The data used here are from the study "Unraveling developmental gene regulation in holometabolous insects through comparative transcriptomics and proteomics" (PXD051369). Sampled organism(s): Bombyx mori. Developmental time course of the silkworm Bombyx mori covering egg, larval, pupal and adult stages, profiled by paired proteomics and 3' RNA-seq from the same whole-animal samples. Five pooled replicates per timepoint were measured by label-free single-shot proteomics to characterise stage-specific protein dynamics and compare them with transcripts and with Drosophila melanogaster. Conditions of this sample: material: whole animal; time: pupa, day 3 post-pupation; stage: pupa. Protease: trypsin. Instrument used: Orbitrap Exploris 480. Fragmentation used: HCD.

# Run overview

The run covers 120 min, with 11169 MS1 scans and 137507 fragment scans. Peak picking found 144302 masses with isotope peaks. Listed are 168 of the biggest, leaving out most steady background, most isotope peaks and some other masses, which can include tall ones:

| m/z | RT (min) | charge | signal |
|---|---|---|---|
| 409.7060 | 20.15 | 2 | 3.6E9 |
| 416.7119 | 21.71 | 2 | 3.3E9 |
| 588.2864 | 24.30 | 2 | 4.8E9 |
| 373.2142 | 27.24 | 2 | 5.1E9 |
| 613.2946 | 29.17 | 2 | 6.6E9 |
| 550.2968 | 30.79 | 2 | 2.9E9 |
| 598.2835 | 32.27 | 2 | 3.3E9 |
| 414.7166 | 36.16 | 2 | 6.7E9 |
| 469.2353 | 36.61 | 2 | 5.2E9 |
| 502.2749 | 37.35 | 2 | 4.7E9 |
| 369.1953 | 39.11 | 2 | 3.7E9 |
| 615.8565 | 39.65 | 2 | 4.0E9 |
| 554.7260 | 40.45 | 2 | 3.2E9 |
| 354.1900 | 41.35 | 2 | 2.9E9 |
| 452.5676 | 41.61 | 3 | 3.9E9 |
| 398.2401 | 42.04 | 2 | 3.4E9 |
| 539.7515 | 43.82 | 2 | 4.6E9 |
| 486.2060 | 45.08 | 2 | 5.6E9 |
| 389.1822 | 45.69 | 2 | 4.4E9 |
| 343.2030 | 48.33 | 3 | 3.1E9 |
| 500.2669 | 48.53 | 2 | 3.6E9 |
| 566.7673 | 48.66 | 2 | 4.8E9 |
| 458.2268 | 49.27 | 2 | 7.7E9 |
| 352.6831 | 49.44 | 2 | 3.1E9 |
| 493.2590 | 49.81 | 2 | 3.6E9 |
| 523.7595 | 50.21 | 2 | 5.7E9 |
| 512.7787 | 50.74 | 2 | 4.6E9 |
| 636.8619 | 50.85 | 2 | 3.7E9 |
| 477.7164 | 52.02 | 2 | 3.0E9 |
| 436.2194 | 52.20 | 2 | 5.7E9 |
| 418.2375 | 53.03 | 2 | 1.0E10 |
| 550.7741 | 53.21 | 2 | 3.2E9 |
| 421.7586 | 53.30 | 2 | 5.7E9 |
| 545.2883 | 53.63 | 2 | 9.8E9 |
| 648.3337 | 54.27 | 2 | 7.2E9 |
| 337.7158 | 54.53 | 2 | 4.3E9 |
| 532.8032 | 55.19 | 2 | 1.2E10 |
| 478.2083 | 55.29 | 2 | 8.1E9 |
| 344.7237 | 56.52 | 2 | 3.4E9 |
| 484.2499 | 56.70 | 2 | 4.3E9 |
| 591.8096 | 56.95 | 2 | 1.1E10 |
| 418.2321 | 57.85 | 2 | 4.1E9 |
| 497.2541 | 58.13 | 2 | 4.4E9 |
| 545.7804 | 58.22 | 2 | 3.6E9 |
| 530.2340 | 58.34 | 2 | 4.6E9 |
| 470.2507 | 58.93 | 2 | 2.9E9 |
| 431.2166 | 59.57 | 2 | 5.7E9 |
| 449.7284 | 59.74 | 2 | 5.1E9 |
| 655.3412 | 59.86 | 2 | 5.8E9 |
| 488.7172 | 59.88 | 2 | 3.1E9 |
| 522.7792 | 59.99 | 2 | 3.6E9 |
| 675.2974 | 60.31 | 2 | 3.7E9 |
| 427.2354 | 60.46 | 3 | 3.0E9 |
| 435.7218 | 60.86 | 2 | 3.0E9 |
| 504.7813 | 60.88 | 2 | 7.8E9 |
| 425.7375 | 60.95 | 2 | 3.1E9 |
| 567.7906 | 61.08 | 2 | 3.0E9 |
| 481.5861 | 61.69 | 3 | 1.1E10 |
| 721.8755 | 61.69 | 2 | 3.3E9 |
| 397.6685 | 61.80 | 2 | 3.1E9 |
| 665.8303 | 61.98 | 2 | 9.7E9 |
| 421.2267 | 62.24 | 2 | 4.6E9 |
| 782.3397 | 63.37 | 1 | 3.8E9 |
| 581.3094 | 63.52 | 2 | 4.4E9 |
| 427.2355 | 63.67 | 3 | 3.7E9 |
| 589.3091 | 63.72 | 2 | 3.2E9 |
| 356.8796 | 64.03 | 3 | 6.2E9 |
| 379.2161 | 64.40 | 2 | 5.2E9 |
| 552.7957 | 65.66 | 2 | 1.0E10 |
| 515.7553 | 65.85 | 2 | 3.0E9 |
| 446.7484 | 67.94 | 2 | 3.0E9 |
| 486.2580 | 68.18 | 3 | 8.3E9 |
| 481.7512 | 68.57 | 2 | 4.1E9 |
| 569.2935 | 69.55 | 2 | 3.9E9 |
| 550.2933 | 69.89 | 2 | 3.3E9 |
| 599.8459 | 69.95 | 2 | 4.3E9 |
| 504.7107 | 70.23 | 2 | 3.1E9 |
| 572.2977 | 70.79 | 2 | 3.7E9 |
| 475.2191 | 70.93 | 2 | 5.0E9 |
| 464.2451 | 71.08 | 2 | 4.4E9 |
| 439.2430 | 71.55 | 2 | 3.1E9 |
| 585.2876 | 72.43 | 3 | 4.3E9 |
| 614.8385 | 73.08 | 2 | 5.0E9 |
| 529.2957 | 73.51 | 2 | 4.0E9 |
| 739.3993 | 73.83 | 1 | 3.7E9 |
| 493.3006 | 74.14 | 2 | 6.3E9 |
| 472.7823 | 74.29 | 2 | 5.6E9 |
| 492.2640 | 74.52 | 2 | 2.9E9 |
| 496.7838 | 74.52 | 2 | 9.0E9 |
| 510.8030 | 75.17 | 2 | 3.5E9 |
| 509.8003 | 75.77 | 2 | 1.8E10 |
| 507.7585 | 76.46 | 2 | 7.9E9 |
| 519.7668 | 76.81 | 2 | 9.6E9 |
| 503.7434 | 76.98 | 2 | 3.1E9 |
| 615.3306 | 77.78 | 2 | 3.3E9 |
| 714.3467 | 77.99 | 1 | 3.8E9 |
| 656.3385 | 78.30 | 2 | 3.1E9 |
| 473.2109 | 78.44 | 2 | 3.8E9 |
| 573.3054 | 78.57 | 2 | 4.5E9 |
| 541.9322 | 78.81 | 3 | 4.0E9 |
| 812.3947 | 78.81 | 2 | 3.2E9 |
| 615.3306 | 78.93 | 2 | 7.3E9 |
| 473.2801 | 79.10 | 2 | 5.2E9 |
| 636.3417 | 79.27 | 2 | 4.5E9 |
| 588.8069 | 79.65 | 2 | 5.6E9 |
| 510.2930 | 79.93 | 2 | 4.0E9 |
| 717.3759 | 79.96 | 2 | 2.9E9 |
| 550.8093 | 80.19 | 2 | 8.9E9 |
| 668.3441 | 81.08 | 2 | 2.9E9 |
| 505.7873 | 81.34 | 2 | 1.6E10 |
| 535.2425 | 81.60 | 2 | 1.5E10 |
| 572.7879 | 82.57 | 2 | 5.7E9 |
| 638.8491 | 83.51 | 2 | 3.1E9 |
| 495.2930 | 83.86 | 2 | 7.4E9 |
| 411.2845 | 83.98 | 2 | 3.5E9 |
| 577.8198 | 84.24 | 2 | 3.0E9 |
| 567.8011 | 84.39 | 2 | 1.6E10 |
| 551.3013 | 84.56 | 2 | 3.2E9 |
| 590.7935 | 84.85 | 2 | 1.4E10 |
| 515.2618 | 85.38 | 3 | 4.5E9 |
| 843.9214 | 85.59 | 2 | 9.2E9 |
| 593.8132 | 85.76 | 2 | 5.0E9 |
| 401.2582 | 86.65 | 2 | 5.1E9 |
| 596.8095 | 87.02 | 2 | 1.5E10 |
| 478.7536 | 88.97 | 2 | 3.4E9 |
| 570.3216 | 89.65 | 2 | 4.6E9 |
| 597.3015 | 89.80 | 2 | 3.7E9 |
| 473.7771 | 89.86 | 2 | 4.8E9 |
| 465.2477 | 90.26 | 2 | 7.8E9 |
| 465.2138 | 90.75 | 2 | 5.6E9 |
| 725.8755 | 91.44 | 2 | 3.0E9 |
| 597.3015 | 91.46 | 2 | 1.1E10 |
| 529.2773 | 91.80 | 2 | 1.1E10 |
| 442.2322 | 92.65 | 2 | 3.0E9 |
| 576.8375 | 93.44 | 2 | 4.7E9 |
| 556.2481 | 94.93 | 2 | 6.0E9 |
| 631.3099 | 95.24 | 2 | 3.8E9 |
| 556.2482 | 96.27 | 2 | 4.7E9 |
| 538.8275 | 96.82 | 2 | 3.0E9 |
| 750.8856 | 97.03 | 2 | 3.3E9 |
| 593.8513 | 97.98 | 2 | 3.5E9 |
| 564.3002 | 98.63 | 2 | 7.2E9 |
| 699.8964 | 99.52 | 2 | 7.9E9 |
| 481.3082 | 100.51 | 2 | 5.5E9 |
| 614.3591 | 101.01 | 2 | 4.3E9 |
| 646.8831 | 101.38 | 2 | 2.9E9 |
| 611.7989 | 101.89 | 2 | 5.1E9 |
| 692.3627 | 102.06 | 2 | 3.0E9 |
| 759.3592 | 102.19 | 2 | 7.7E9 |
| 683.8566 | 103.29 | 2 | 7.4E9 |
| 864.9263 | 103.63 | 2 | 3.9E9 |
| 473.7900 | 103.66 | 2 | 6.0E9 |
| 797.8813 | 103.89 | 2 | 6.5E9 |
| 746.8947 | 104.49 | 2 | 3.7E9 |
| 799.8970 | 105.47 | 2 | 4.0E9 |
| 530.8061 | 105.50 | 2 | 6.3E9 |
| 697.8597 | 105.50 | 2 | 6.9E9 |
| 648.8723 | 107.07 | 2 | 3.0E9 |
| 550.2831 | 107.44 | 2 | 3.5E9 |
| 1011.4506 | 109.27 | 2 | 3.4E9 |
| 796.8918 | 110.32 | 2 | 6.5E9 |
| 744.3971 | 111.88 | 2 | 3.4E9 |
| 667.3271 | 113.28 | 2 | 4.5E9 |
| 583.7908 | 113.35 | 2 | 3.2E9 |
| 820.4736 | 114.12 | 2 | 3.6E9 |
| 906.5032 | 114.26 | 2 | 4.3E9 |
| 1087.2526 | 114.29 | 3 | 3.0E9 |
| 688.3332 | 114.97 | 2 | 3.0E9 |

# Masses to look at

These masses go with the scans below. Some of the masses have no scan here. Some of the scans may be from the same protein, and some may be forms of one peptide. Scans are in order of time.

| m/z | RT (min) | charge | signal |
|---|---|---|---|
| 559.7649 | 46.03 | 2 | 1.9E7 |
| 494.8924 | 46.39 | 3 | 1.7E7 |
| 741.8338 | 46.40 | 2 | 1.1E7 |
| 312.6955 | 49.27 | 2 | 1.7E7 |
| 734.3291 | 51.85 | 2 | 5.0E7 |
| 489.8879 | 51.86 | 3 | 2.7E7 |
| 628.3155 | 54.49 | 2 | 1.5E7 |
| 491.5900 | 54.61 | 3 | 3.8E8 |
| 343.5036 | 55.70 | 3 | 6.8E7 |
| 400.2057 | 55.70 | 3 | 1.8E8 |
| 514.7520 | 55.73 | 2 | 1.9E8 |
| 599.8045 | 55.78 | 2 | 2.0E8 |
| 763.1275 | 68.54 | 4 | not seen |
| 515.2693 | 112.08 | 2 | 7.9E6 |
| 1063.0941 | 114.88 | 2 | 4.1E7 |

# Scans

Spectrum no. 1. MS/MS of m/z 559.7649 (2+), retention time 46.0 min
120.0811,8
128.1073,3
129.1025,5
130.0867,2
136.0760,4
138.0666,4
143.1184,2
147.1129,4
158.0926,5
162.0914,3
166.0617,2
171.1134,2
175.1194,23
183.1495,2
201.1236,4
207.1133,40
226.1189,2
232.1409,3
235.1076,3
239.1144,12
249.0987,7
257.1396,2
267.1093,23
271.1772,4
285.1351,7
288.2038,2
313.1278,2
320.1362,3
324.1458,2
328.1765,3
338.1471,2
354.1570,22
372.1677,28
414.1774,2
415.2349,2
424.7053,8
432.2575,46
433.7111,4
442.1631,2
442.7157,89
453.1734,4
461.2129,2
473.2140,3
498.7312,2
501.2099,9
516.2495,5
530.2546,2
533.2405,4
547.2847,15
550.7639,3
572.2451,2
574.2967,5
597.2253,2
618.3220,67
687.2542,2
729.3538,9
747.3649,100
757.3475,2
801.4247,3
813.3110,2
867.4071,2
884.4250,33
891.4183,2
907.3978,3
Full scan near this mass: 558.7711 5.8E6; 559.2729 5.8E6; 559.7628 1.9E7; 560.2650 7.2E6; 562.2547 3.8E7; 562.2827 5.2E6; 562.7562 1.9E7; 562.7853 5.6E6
Ranked matches:
1. SFHEADGSIR | near certain
From: Putative cuticle protein (BmorCPR95, C0H6T7)
Identified fragments: 175.12 y1; 288.20 y2; 432.26 y4; 547.28 y5; 618.32 y6; 747.36 y7; 884.43 y8; 442.72 y8(2+); 516.25 y9(2+); 235.11 b2; 372.17 b3; 501.21 b4; 572.25 b5; 158.09 y1-17; 271.18 y2-17; 415.23 y4-17; 530.25 y5-17; 729.35 y7-18; 433.71 y8-18(2+); 354.16 b3-18; 813.31 b8-18; 207.11 a2; 473.21 a4; 550.76 precursor-18(2+); 201.12 int(SI); 239.11 int(HE-28); 249.10 int(HE-18); 257.14 int(FH-28); 267.11 int(HE); 285.14 int(FH); 320.14 int(HEA-18); 338.15 int(HEA); 414.18 int(FHE); 453.17 int(HEAD); 120.08 Imm-F

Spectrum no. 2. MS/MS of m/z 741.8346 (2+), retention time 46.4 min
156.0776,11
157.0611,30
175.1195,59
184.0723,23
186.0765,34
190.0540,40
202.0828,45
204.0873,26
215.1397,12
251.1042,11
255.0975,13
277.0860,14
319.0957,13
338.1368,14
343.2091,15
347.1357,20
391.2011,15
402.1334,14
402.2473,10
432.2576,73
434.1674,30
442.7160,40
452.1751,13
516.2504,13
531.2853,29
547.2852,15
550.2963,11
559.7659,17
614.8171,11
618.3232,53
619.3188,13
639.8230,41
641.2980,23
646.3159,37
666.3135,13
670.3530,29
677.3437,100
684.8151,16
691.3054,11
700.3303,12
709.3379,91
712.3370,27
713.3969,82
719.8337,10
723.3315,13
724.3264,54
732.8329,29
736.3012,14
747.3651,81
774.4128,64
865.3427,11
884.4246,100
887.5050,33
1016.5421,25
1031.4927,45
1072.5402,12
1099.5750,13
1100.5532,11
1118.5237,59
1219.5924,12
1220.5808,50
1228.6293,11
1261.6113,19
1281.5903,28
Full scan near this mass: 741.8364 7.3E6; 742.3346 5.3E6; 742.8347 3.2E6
Against scan 1, this peptide measures about 364.14 Da heavier. The peaks in common include scan 1's y1, y4, y5, y6, y7, y8, y8(2+) and y9(2+). Moved by the same mass: scan 1's b3 to 736.30 (b6 here), b4 to 865.34 (b7 here).
Ranked matches:
1. [Carbamidomethyl]-GSYSFHEADGSIR | very likely
From: Putative cuticle protein (BmorCPR95, C0H6T7)
Identified fragments: 175.12 y1; 432.26 y4; 547.29 y5; 618.32 y6; 747.37 y7; 884.42 y8; 442.72 y8(2+); 1031.49 y9; 516.25 y9(2+); 1118.52 y10; 559.77 y10(2+); 1281.59 y11; 641.30 y11(2+); 684.82 y12(2+); 202.08 b2; 452.18 b4; 736.30 b6; 865.34 b7; 184.07 b2-18; 347.14 b3-18; 434.17 b4-18; 732.83 precursor-18(2+); 251.10 int(SY); 338.14 int(SYS)

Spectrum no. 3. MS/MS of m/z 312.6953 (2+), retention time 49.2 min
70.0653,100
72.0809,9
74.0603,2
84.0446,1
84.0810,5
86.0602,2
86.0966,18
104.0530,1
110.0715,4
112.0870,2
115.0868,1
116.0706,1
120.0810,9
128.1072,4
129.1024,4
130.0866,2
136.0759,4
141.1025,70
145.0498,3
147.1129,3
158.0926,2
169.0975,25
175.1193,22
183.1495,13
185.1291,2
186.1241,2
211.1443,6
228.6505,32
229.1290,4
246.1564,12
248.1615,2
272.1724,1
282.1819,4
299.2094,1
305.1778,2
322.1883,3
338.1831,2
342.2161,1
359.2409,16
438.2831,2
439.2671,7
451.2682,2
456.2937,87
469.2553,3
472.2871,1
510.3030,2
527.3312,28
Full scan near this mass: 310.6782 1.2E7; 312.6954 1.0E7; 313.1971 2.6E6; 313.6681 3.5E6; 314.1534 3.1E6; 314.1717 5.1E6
Ranked matches: none found

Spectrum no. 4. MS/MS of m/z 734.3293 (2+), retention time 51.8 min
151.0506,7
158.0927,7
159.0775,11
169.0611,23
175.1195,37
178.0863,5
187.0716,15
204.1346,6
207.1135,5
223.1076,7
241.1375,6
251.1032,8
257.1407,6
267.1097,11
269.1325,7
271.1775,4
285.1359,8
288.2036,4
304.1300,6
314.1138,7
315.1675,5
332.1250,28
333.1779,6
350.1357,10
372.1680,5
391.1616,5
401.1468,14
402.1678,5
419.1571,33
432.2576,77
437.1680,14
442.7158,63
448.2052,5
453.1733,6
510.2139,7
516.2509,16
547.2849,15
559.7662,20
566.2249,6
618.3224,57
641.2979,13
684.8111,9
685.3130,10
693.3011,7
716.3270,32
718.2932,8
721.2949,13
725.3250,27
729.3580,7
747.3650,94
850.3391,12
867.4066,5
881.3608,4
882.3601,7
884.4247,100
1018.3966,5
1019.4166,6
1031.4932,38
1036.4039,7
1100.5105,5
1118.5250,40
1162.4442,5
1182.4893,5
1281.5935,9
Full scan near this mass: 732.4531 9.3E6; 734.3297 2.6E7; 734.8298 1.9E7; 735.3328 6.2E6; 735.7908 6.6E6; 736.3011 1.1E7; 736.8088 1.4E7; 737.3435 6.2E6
Relative to scan 2, this peptide measures about 15.01 Da lighter. Shared peaks include that scan's y8(2+), y9, y9(2+), y10, y10(2+), y11, y11(2+) and y12(2+). Shifted by that mass: scan 2's b2 to 187.07, b4 to 437.17, b6 to 721.29, b7 to 850.34.
Ranked matches:
1. [Acetyl]-GSYSFHEADGSIR | very likely
From: Putative cuticle protein (BmorCPR95, C0H6T7)
Identified fragments: 175.12 y1; 288.20 y2; 432.26 y4; 547.28 y5; 618.32 y6; 747.37 y7; 884.42 y8; 442.72 y8(2+); 1031.49 y9; 516.25 y9(2+); 1118.53 y10; 559.77 y10(2+); 1281.59 y11; 641.30 y11(2+); 684.81 y12(2+); 187.07 b2; 350.14 b3; 437.17 b4; 721.29 b6; 850.34 b7; 1036.40 b9; 158.09 y1-17; 271.18 y2-17; 729.36 y7-18; 1100.51 y10-18; 169.06 b2-18; 332.13 b3-18; 419.16 b4-18; 566.22 b5-18; 1018.40 b9-18; 1162.44 b11-18; 159.08 a2; 693.30 a6; 725.33 precursor-18(2+); 223.11 int(SY-28); 251.10 int(SY); 257.14 int(FH-28); 267.11 int(HE); 285.14 int(FH); 372.17 int(SFH); 453.17 int(HEAD); 685.31 y12(2+) iso1

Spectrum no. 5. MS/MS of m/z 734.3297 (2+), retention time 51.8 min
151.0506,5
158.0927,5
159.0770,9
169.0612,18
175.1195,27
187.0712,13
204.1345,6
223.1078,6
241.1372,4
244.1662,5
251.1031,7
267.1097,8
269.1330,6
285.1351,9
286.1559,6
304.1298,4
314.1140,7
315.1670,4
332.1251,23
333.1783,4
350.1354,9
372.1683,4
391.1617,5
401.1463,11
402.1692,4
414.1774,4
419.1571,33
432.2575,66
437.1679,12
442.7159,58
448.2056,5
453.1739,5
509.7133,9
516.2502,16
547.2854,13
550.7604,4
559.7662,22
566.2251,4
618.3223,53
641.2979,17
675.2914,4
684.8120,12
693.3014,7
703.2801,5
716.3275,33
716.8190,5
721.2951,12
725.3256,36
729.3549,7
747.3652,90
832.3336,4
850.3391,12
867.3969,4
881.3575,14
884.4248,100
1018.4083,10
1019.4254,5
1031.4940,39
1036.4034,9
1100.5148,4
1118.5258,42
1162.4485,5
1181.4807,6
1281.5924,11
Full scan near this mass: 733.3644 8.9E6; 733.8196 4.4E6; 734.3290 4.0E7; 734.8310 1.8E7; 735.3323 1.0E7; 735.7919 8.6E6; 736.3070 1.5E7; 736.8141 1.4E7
Same precursor as scan 4 and at about the same time. The peaks in common include that scan's y8(2+), y9, y9(2+), y10, y10(2+), y11, y11(2+) and y12(2+).
Ranked matches:
1. [Acetyl]-GSYSFHEADGSIR | very likely
From: Putative cuticle protein (BmorCPR95, C0H6T7)
Identified fragments: 175.12 y1; 432.26 y4; 547.29 y5; 618.32 y6; 747.37 y7; 884.42 y8; 442.72 y8(2+); 1031.49 y9; 516.25 y9(2+); 1118.53 y10; 559.77 y10(2+); 1281.59 y11; 641.30 y11(2+); 684.81 y12(2+); 187.07 b2; 350.14 b3; 437.17 b4; 721.30 b6; 850.34 b7; 1036.40 b9; 158.09 y1-17; 729.35 y7-18; 867.40 y8-17; 1100.51 y10-18; 550.76 y10-18(2+); 169.06 b2-18; 332.13 b3-18; 419.16 b4-18; 566.23 b5-18; 703.28 b6-18; 832.33 b7-18; 1162.45 b11-18; 159.08 a2; 693.30 a6; 725.33 precursor-18(2+); 223.11 int(SY-28); 251.10 int(SY); 267.11 int(HE); 285.14 int(FH); 372.17 int(SFH); 414.18 int(FHE); 453.17 int(HEAD)

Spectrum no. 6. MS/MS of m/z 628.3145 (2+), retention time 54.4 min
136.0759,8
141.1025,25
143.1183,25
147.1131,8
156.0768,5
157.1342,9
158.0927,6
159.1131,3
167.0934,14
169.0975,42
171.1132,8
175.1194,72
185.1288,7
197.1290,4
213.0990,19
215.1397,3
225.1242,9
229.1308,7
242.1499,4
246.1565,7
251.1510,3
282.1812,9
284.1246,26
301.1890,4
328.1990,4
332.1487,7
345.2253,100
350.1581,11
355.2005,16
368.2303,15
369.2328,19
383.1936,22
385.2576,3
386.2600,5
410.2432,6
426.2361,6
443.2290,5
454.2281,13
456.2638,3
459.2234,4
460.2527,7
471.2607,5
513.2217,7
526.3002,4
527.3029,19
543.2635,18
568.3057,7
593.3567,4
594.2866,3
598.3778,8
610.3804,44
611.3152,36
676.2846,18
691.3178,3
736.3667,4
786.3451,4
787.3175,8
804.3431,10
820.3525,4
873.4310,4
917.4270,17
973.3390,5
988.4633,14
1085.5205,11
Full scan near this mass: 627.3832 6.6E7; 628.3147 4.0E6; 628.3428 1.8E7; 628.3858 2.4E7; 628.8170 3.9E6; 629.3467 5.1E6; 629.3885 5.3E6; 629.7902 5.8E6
Ranked matches:
1. AVPALQYYHH[Carbamidomethyl] | toss-up
2. AVPALQYYH[Carbamidomethyl]H | long shot
Localization is not certain.
From: Putative cuticle protein (BmorCPR95, C0H6T7), if the peptide is right
Identified fragments (best match): 213.10 y1; 350.16 y2; 513.22 y3; 676.28 y4; 804.34 y5; 917.43 y6; 988.46 y7; 1085.52 y8; 543.26 y8(2+); 171.11 b2; 332.15 y2-18; 787.32 y5-17; 143.12 a2; 282.18 int(PAL); 410.24 int(PALQ); 736.37 int(PALQYY); 136.08 Imm-Y

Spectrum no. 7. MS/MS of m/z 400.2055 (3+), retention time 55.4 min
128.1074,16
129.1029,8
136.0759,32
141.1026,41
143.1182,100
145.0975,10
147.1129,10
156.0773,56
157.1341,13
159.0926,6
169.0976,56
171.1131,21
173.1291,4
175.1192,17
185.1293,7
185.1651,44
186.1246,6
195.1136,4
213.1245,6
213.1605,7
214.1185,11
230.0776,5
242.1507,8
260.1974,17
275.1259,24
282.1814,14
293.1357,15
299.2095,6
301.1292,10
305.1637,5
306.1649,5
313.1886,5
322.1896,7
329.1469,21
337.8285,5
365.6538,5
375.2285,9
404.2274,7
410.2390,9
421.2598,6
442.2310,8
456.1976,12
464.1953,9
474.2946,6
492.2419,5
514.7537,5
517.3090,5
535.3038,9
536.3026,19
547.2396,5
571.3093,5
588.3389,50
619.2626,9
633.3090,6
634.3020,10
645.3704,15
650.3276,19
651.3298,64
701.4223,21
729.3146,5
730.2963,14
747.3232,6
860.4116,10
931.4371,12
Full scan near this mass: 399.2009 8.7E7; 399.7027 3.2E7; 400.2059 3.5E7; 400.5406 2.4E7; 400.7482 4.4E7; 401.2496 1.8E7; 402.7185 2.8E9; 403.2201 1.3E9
Ranked matches:
1. AVPALQYYHH | near certain
From: Putative cuticle protein (BmorCPR95, C0H6T7)
Identified fragments: 156.08 y1; 293.14 y2; 456.20 y3; 619.26 y4; 747.32 y5; 860.41 y6; 931.44 y7; 514.75 y8(2+); 171.11 b2; 275.13 y2-18; 730.30 y5-17; 365.65 y5-17(2+); 143.12 a2; 282.18 int(PAL); 313.19 int(ALQ); 410.24 int(PALQ); 464.20 int(YYH); 136.08 Imm-Y

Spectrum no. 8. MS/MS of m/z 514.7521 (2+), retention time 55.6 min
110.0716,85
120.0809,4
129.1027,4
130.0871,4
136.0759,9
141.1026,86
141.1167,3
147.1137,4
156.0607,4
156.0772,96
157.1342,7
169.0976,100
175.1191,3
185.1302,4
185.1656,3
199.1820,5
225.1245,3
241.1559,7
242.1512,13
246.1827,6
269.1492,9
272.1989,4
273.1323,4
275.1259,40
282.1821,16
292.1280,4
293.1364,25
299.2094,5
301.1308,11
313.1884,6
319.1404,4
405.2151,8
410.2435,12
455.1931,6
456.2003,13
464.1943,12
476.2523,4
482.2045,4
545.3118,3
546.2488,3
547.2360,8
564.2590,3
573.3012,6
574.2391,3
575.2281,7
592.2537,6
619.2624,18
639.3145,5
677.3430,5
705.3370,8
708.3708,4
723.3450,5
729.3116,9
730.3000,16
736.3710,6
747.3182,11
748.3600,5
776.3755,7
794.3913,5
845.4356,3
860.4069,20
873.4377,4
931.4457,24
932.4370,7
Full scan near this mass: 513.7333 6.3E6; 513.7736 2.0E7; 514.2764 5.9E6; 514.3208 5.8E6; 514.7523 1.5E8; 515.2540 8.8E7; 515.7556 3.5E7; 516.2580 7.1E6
Against scan 7, this peptide measures about 170.11 Da lighter. The two peak together, so the shorter may have broken off the longer in the ion source. Recurring here: that scan's y1, y2, y3, y4, y5, y6 and y7.
Ranked matches:
1. PALQYYHH | near certain
From: Putative cuticle protein (BmorCPR95, C0H6T7)
Identified fragments: 156.08 y1; 293.14 y2; 456.20 y3; 619.26 y4; 747.32 y5; 860.41 y6; 931.45 y7; 169.10 b2; 282.18 b3; 410.24 b4; 573.30 b5; 736.37 b6; 275.13 y2-18; 730.30 y5-17; 141.10 a2; 545.31 a5; 708.37 a6; 157.13 int(AL-28); 185.13 int(AL); 242.15 int(LQ); 292.13 int(QY); 301.13 int(YH); 313.19 int(ALQ); 405.22 int(LQY); 455.19 int(QYY); 464.19 int(YYH); 476.25 int(ALQY); 592.25 int(QYYH); 110.07 Imm-H; 136.08 Imm-Y

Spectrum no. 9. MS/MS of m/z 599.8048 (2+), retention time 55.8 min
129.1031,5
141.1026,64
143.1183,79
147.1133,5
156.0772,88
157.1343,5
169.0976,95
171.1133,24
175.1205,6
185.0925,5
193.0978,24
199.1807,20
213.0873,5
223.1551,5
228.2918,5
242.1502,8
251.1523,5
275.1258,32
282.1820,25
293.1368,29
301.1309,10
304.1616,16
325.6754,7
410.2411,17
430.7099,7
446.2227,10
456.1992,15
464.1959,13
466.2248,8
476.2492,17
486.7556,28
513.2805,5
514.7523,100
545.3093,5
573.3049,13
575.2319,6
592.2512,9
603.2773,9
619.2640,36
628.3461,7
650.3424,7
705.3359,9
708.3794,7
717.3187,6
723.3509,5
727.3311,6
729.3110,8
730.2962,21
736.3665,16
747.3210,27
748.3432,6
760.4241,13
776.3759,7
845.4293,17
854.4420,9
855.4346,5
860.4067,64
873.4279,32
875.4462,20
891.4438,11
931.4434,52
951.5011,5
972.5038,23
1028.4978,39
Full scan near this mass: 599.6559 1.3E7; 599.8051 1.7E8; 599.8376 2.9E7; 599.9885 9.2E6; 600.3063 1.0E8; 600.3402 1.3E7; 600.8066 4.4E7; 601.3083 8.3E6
The same neutral mass as scan 7, in a different charge state and at about the same time. Recurring here: that scan's y1, y2, y3, y4, y5, y6, y7 and y8(2+).
Ranked matches:
1. AVPALQYYHH | near certain
From: Putative cuticle protein (BmorCPR95, C0H6T7)
Identified fragments: 156.08 y1; 293.14 y2; 456.20 y3; 619.26 y4; 747.32 y5; 860.41 y6; 430.71 y6(2+); 931.44 y7; 466.22 y7(2+); 1028.50 y8; 514.75 y8(2+); 171.11 b2; 275.13 y2-18; 730.30 y5-17; 143.12 a2; 141.10 int(PA-28); 169.10 int(PA); 242.15 int(LQ); 282.18 int(PAL); 301.13 int(YH); 410.24 int(PALQ); 464.20 int(YYH); 476.25 int(ALQY); 573.30 int(PALQY); 592.25 int(QYYH); 736.37 int(PALQYY)
Likely co-fragmented peptide: HIYVHVPPPEPVEQR (3+, m/z 599.66): 175.12 y1; 251.15 b2; 513.28 b4; 628.35 y5; 650.34 b5; 854.44 y7

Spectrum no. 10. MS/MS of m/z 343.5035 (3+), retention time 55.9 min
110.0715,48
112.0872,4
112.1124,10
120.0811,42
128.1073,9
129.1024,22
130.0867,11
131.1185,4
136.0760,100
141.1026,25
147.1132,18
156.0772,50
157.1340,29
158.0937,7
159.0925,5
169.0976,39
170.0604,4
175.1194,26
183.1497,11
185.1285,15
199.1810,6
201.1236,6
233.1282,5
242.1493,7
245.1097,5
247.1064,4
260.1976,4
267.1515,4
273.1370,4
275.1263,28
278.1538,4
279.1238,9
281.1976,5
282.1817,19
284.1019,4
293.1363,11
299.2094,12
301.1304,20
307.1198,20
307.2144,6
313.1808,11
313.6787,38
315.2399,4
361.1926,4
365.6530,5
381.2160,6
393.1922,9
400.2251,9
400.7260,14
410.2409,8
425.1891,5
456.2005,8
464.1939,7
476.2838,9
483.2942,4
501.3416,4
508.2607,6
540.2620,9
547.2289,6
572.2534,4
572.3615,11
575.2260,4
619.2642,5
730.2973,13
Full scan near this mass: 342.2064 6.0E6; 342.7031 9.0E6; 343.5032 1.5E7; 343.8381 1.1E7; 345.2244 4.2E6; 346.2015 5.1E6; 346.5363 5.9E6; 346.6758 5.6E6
The same neutral mass as scan 8, in a different charge state and at about the same time. Recurring here: scan 8's b2, b3, b4, y1, y2, y3 and y4.
Ranked matches:
1. PALQYYHH | near certain
From: Putative cuticle protein (BmorCPR95, C0H6T7)
Identified fragments: 156.08 y1; 293.14 y2; 456.20 y3; 619.26 y4; 169.10 b2; 282.18 b3; 410.24 b4; 275.13 y2-18; 730.30 y5-17; 365.65 y5-17(2+); 141.10 a2; 464.19 int(YYH); 110.07 Imm-H; 136.08 Imm-Y

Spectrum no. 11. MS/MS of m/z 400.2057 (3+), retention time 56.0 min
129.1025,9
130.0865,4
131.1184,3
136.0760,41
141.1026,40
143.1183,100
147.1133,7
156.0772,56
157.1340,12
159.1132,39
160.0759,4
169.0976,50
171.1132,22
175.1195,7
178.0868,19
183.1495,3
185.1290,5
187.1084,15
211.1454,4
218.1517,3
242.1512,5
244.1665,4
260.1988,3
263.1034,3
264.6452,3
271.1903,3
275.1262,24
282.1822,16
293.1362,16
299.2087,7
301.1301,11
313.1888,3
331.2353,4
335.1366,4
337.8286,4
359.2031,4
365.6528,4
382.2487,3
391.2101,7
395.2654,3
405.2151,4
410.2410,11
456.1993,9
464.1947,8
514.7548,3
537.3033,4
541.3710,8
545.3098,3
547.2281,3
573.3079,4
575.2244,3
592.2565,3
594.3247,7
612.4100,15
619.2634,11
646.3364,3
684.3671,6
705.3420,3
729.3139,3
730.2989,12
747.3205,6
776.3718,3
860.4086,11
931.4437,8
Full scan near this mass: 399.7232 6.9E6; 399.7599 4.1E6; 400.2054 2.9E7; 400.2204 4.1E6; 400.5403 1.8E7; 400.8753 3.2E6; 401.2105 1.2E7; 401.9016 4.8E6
The same neutral mass as scan 9, at another charge and at about the same time. Shared peaks include that scan's y1, y2, y3, y4, y5, y6, y7 and y8(2+).
Ranked matches:
1. AVPALQYYHH | near certain
From: Putative cuticle protein (BmorCPR95, C0H6T7)
Identified fragments: 156.08 y1; 293.14 y2; 456.20 y3; 619.26 y4; 747.32 y5; 860.41 y6; 931.44 y7; 514.75 y8(2+); 171.11 b2; 275.13 y2-18; 730.30 y5-17; 365.65 y5-17(2+); 143.12 a2; 141.10 int(PA-28); 157.13 int(AL-28); 169.10 int(PA); 185.13 int(AL); 242.15 int(LQ); 282.18 int(PAL); 301.13 int(YH); 313.19 int(ALQ); 405.22 int(LQY); 410.24 int(PALQ); 464.19 int(YYH); 573.31 int(PALQY); 592.26 int(QYYH); 136.08 Imm-Y

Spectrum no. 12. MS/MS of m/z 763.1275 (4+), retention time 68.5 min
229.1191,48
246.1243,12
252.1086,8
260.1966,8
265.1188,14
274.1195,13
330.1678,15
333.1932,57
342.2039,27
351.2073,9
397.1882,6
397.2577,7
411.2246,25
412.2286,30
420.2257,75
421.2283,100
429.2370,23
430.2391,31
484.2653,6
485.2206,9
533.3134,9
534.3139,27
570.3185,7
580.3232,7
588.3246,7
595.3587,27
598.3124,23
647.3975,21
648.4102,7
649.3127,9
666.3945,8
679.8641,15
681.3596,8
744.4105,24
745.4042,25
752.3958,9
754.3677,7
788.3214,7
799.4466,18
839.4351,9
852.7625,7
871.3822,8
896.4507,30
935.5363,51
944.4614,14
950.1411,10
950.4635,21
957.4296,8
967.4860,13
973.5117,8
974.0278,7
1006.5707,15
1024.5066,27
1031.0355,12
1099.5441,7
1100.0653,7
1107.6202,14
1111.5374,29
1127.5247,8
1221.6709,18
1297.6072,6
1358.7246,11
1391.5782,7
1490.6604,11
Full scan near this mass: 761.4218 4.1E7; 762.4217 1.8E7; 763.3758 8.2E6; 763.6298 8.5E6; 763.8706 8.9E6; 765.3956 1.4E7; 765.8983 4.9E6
Ranked matches:
1. TVEYTADAHN[Deamidated]GFNAVVHNTAPTAAPTHIK with an M+1 precursor | likely
2. TVEYTADAHNGFN[Deamidated]AVVHNTAPTAAPTHIK with an M+1 precursor | long shot
From: Putative cuticle protein (BmorCPR95, C0H6T7)
Identified fragments (best match): 260.20 y2; 397.26 y3; 595.36 y5; 666.39 y6; 935.54 y9; 1006.57 y10; 1107.62 y11; 1221.67 y12; 1358.72 y13; 679.86 y13(2+); 973.51 y19(2+); 1031.04 y20(2+); 852.76 y25(3+); 950.14 y27(3+); 330.17 b3

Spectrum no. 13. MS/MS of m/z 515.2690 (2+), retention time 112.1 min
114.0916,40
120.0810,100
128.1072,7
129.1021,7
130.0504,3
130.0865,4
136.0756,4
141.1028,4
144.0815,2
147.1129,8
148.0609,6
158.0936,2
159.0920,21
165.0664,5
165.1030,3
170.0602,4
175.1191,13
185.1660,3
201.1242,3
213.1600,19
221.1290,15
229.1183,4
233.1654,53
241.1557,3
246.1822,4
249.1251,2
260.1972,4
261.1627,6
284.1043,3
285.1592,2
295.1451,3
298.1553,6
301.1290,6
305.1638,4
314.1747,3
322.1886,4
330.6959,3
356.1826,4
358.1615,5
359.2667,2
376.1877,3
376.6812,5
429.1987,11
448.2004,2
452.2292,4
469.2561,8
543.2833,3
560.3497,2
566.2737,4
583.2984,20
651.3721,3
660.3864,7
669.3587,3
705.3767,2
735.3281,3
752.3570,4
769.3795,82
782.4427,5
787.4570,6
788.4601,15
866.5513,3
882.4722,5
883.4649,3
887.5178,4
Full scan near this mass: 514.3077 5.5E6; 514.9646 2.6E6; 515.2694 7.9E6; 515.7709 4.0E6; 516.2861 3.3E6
Ranked matches:
1. FIWNFFR | near certain
From: Xenotropic and polytropic retrovirus receptor 1 (A0A8R1WL53)
Identified fragments: 175.12 y1; 322.19 y2; 469.26 y3; 583.30 y4; 769.38 y5; 882.47 y6; 261.16 b2; 158.09 y1-17; 305.16 y2-17; 452.23 y3-17; 566.27 y4-17; 752.36 y5-17; 376.68 y5-17(2+); 233.17 a2; 295.15 int(FF); 301.13 int(WN); 448.20 int(WNF); 120.08 Imm-F; 159.09 Imm-W

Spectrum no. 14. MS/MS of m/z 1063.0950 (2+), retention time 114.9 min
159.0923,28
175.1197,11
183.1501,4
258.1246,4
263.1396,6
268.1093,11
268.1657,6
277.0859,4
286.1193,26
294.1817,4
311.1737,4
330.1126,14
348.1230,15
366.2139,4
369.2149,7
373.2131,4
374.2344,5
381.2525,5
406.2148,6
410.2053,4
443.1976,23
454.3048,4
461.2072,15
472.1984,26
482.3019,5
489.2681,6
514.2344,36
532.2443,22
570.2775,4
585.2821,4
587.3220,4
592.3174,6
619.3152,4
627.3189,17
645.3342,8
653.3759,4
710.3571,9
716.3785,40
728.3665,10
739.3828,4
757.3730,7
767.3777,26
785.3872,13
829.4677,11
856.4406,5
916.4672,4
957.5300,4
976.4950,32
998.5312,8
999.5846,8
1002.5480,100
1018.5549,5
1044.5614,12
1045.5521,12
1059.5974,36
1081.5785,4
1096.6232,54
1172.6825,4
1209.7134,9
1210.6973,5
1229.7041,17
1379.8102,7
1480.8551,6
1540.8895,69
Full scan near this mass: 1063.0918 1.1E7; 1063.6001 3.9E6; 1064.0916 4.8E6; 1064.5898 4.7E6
Ranked matches:
1. LSNIC[Carbamidomethyl]KLSIPQILEARNR | toss-up
2. GM[Oxidation]AALALTGLLPAVLPNVC[Carbamidomethyl]VK with an M+1 precursor | long shot
More than one peptide fits the precursor and some of the fragments.
From: RecA family profile 1 domain-containing protein (A0A8R1WE63), if the peptide is right
Identified fragments (best match): 175.12 y1; 645.33 y5; 999.58 y8; 1096.62 y9; 1209.71 y10; 716.38 b6; 829.47 b7; 1480.86 b13; 570.28 b5-18

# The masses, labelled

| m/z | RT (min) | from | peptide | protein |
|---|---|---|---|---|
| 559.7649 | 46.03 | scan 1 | SFHEADGSIR | BmorCPR95 |
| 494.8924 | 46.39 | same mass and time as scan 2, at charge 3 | [Carbamidomethyl]-GSYSFHEADGSIR | BmorCPR95 |
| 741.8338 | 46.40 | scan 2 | [Carbamidomethyl]-GSYSFHEADGSIR | BmorCPR95 |
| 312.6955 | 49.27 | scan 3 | unknown | - |
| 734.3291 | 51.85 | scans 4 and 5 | [Acetyl]-GSYSFHEADGSIR | BmorCPR95 |
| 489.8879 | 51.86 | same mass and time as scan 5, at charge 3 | [Acetyl]-GSYSFHEADGSIR | BmorCPR95 |
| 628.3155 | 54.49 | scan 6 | AVPALQYYHH[Carbamidomethyl] (uncertain) | BmorCPR95, if the peptide is right |
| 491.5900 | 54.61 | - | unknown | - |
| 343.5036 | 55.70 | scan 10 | PALQYYHH | BmorCPR95 |
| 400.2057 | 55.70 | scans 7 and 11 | AVPALQYYHH | BmorCPR95 |
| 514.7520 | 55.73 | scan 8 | PALQYYHH | BmorCPR95 |
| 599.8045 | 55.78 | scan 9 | AVPALQYYHH | BmorCPR95 |
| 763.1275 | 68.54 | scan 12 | TVEYTADAHN[Deamidated]GFNAVVHNTAPTAAPTHIK with an M+1 precursor (uncertain) | BmorCPR95 |
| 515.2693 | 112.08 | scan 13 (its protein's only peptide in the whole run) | FIWNFFR | Xenotropic and polytropic retrovirus receptor 1 (A0A8R1WL53) (rests on one peptide) |
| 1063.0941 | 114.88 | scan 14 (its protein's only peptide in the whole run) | LSNIC[Carbamidomethyl]KLSIPQILEARNR (uncertain) | RecA family profile 1 domain-containing protein (A0A8R1WE63), if the peptide is right (rests on one peptide) |

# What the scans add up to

- Scans 1, 2, 4, 5, 7, 8, 9, 10, 11 and 12: 5 peptides of Putative cuticle protein (BmorCPR95, C0H6T7). These scans cover residues 181-232 of its 232 residues. Scan 6 may belong here too.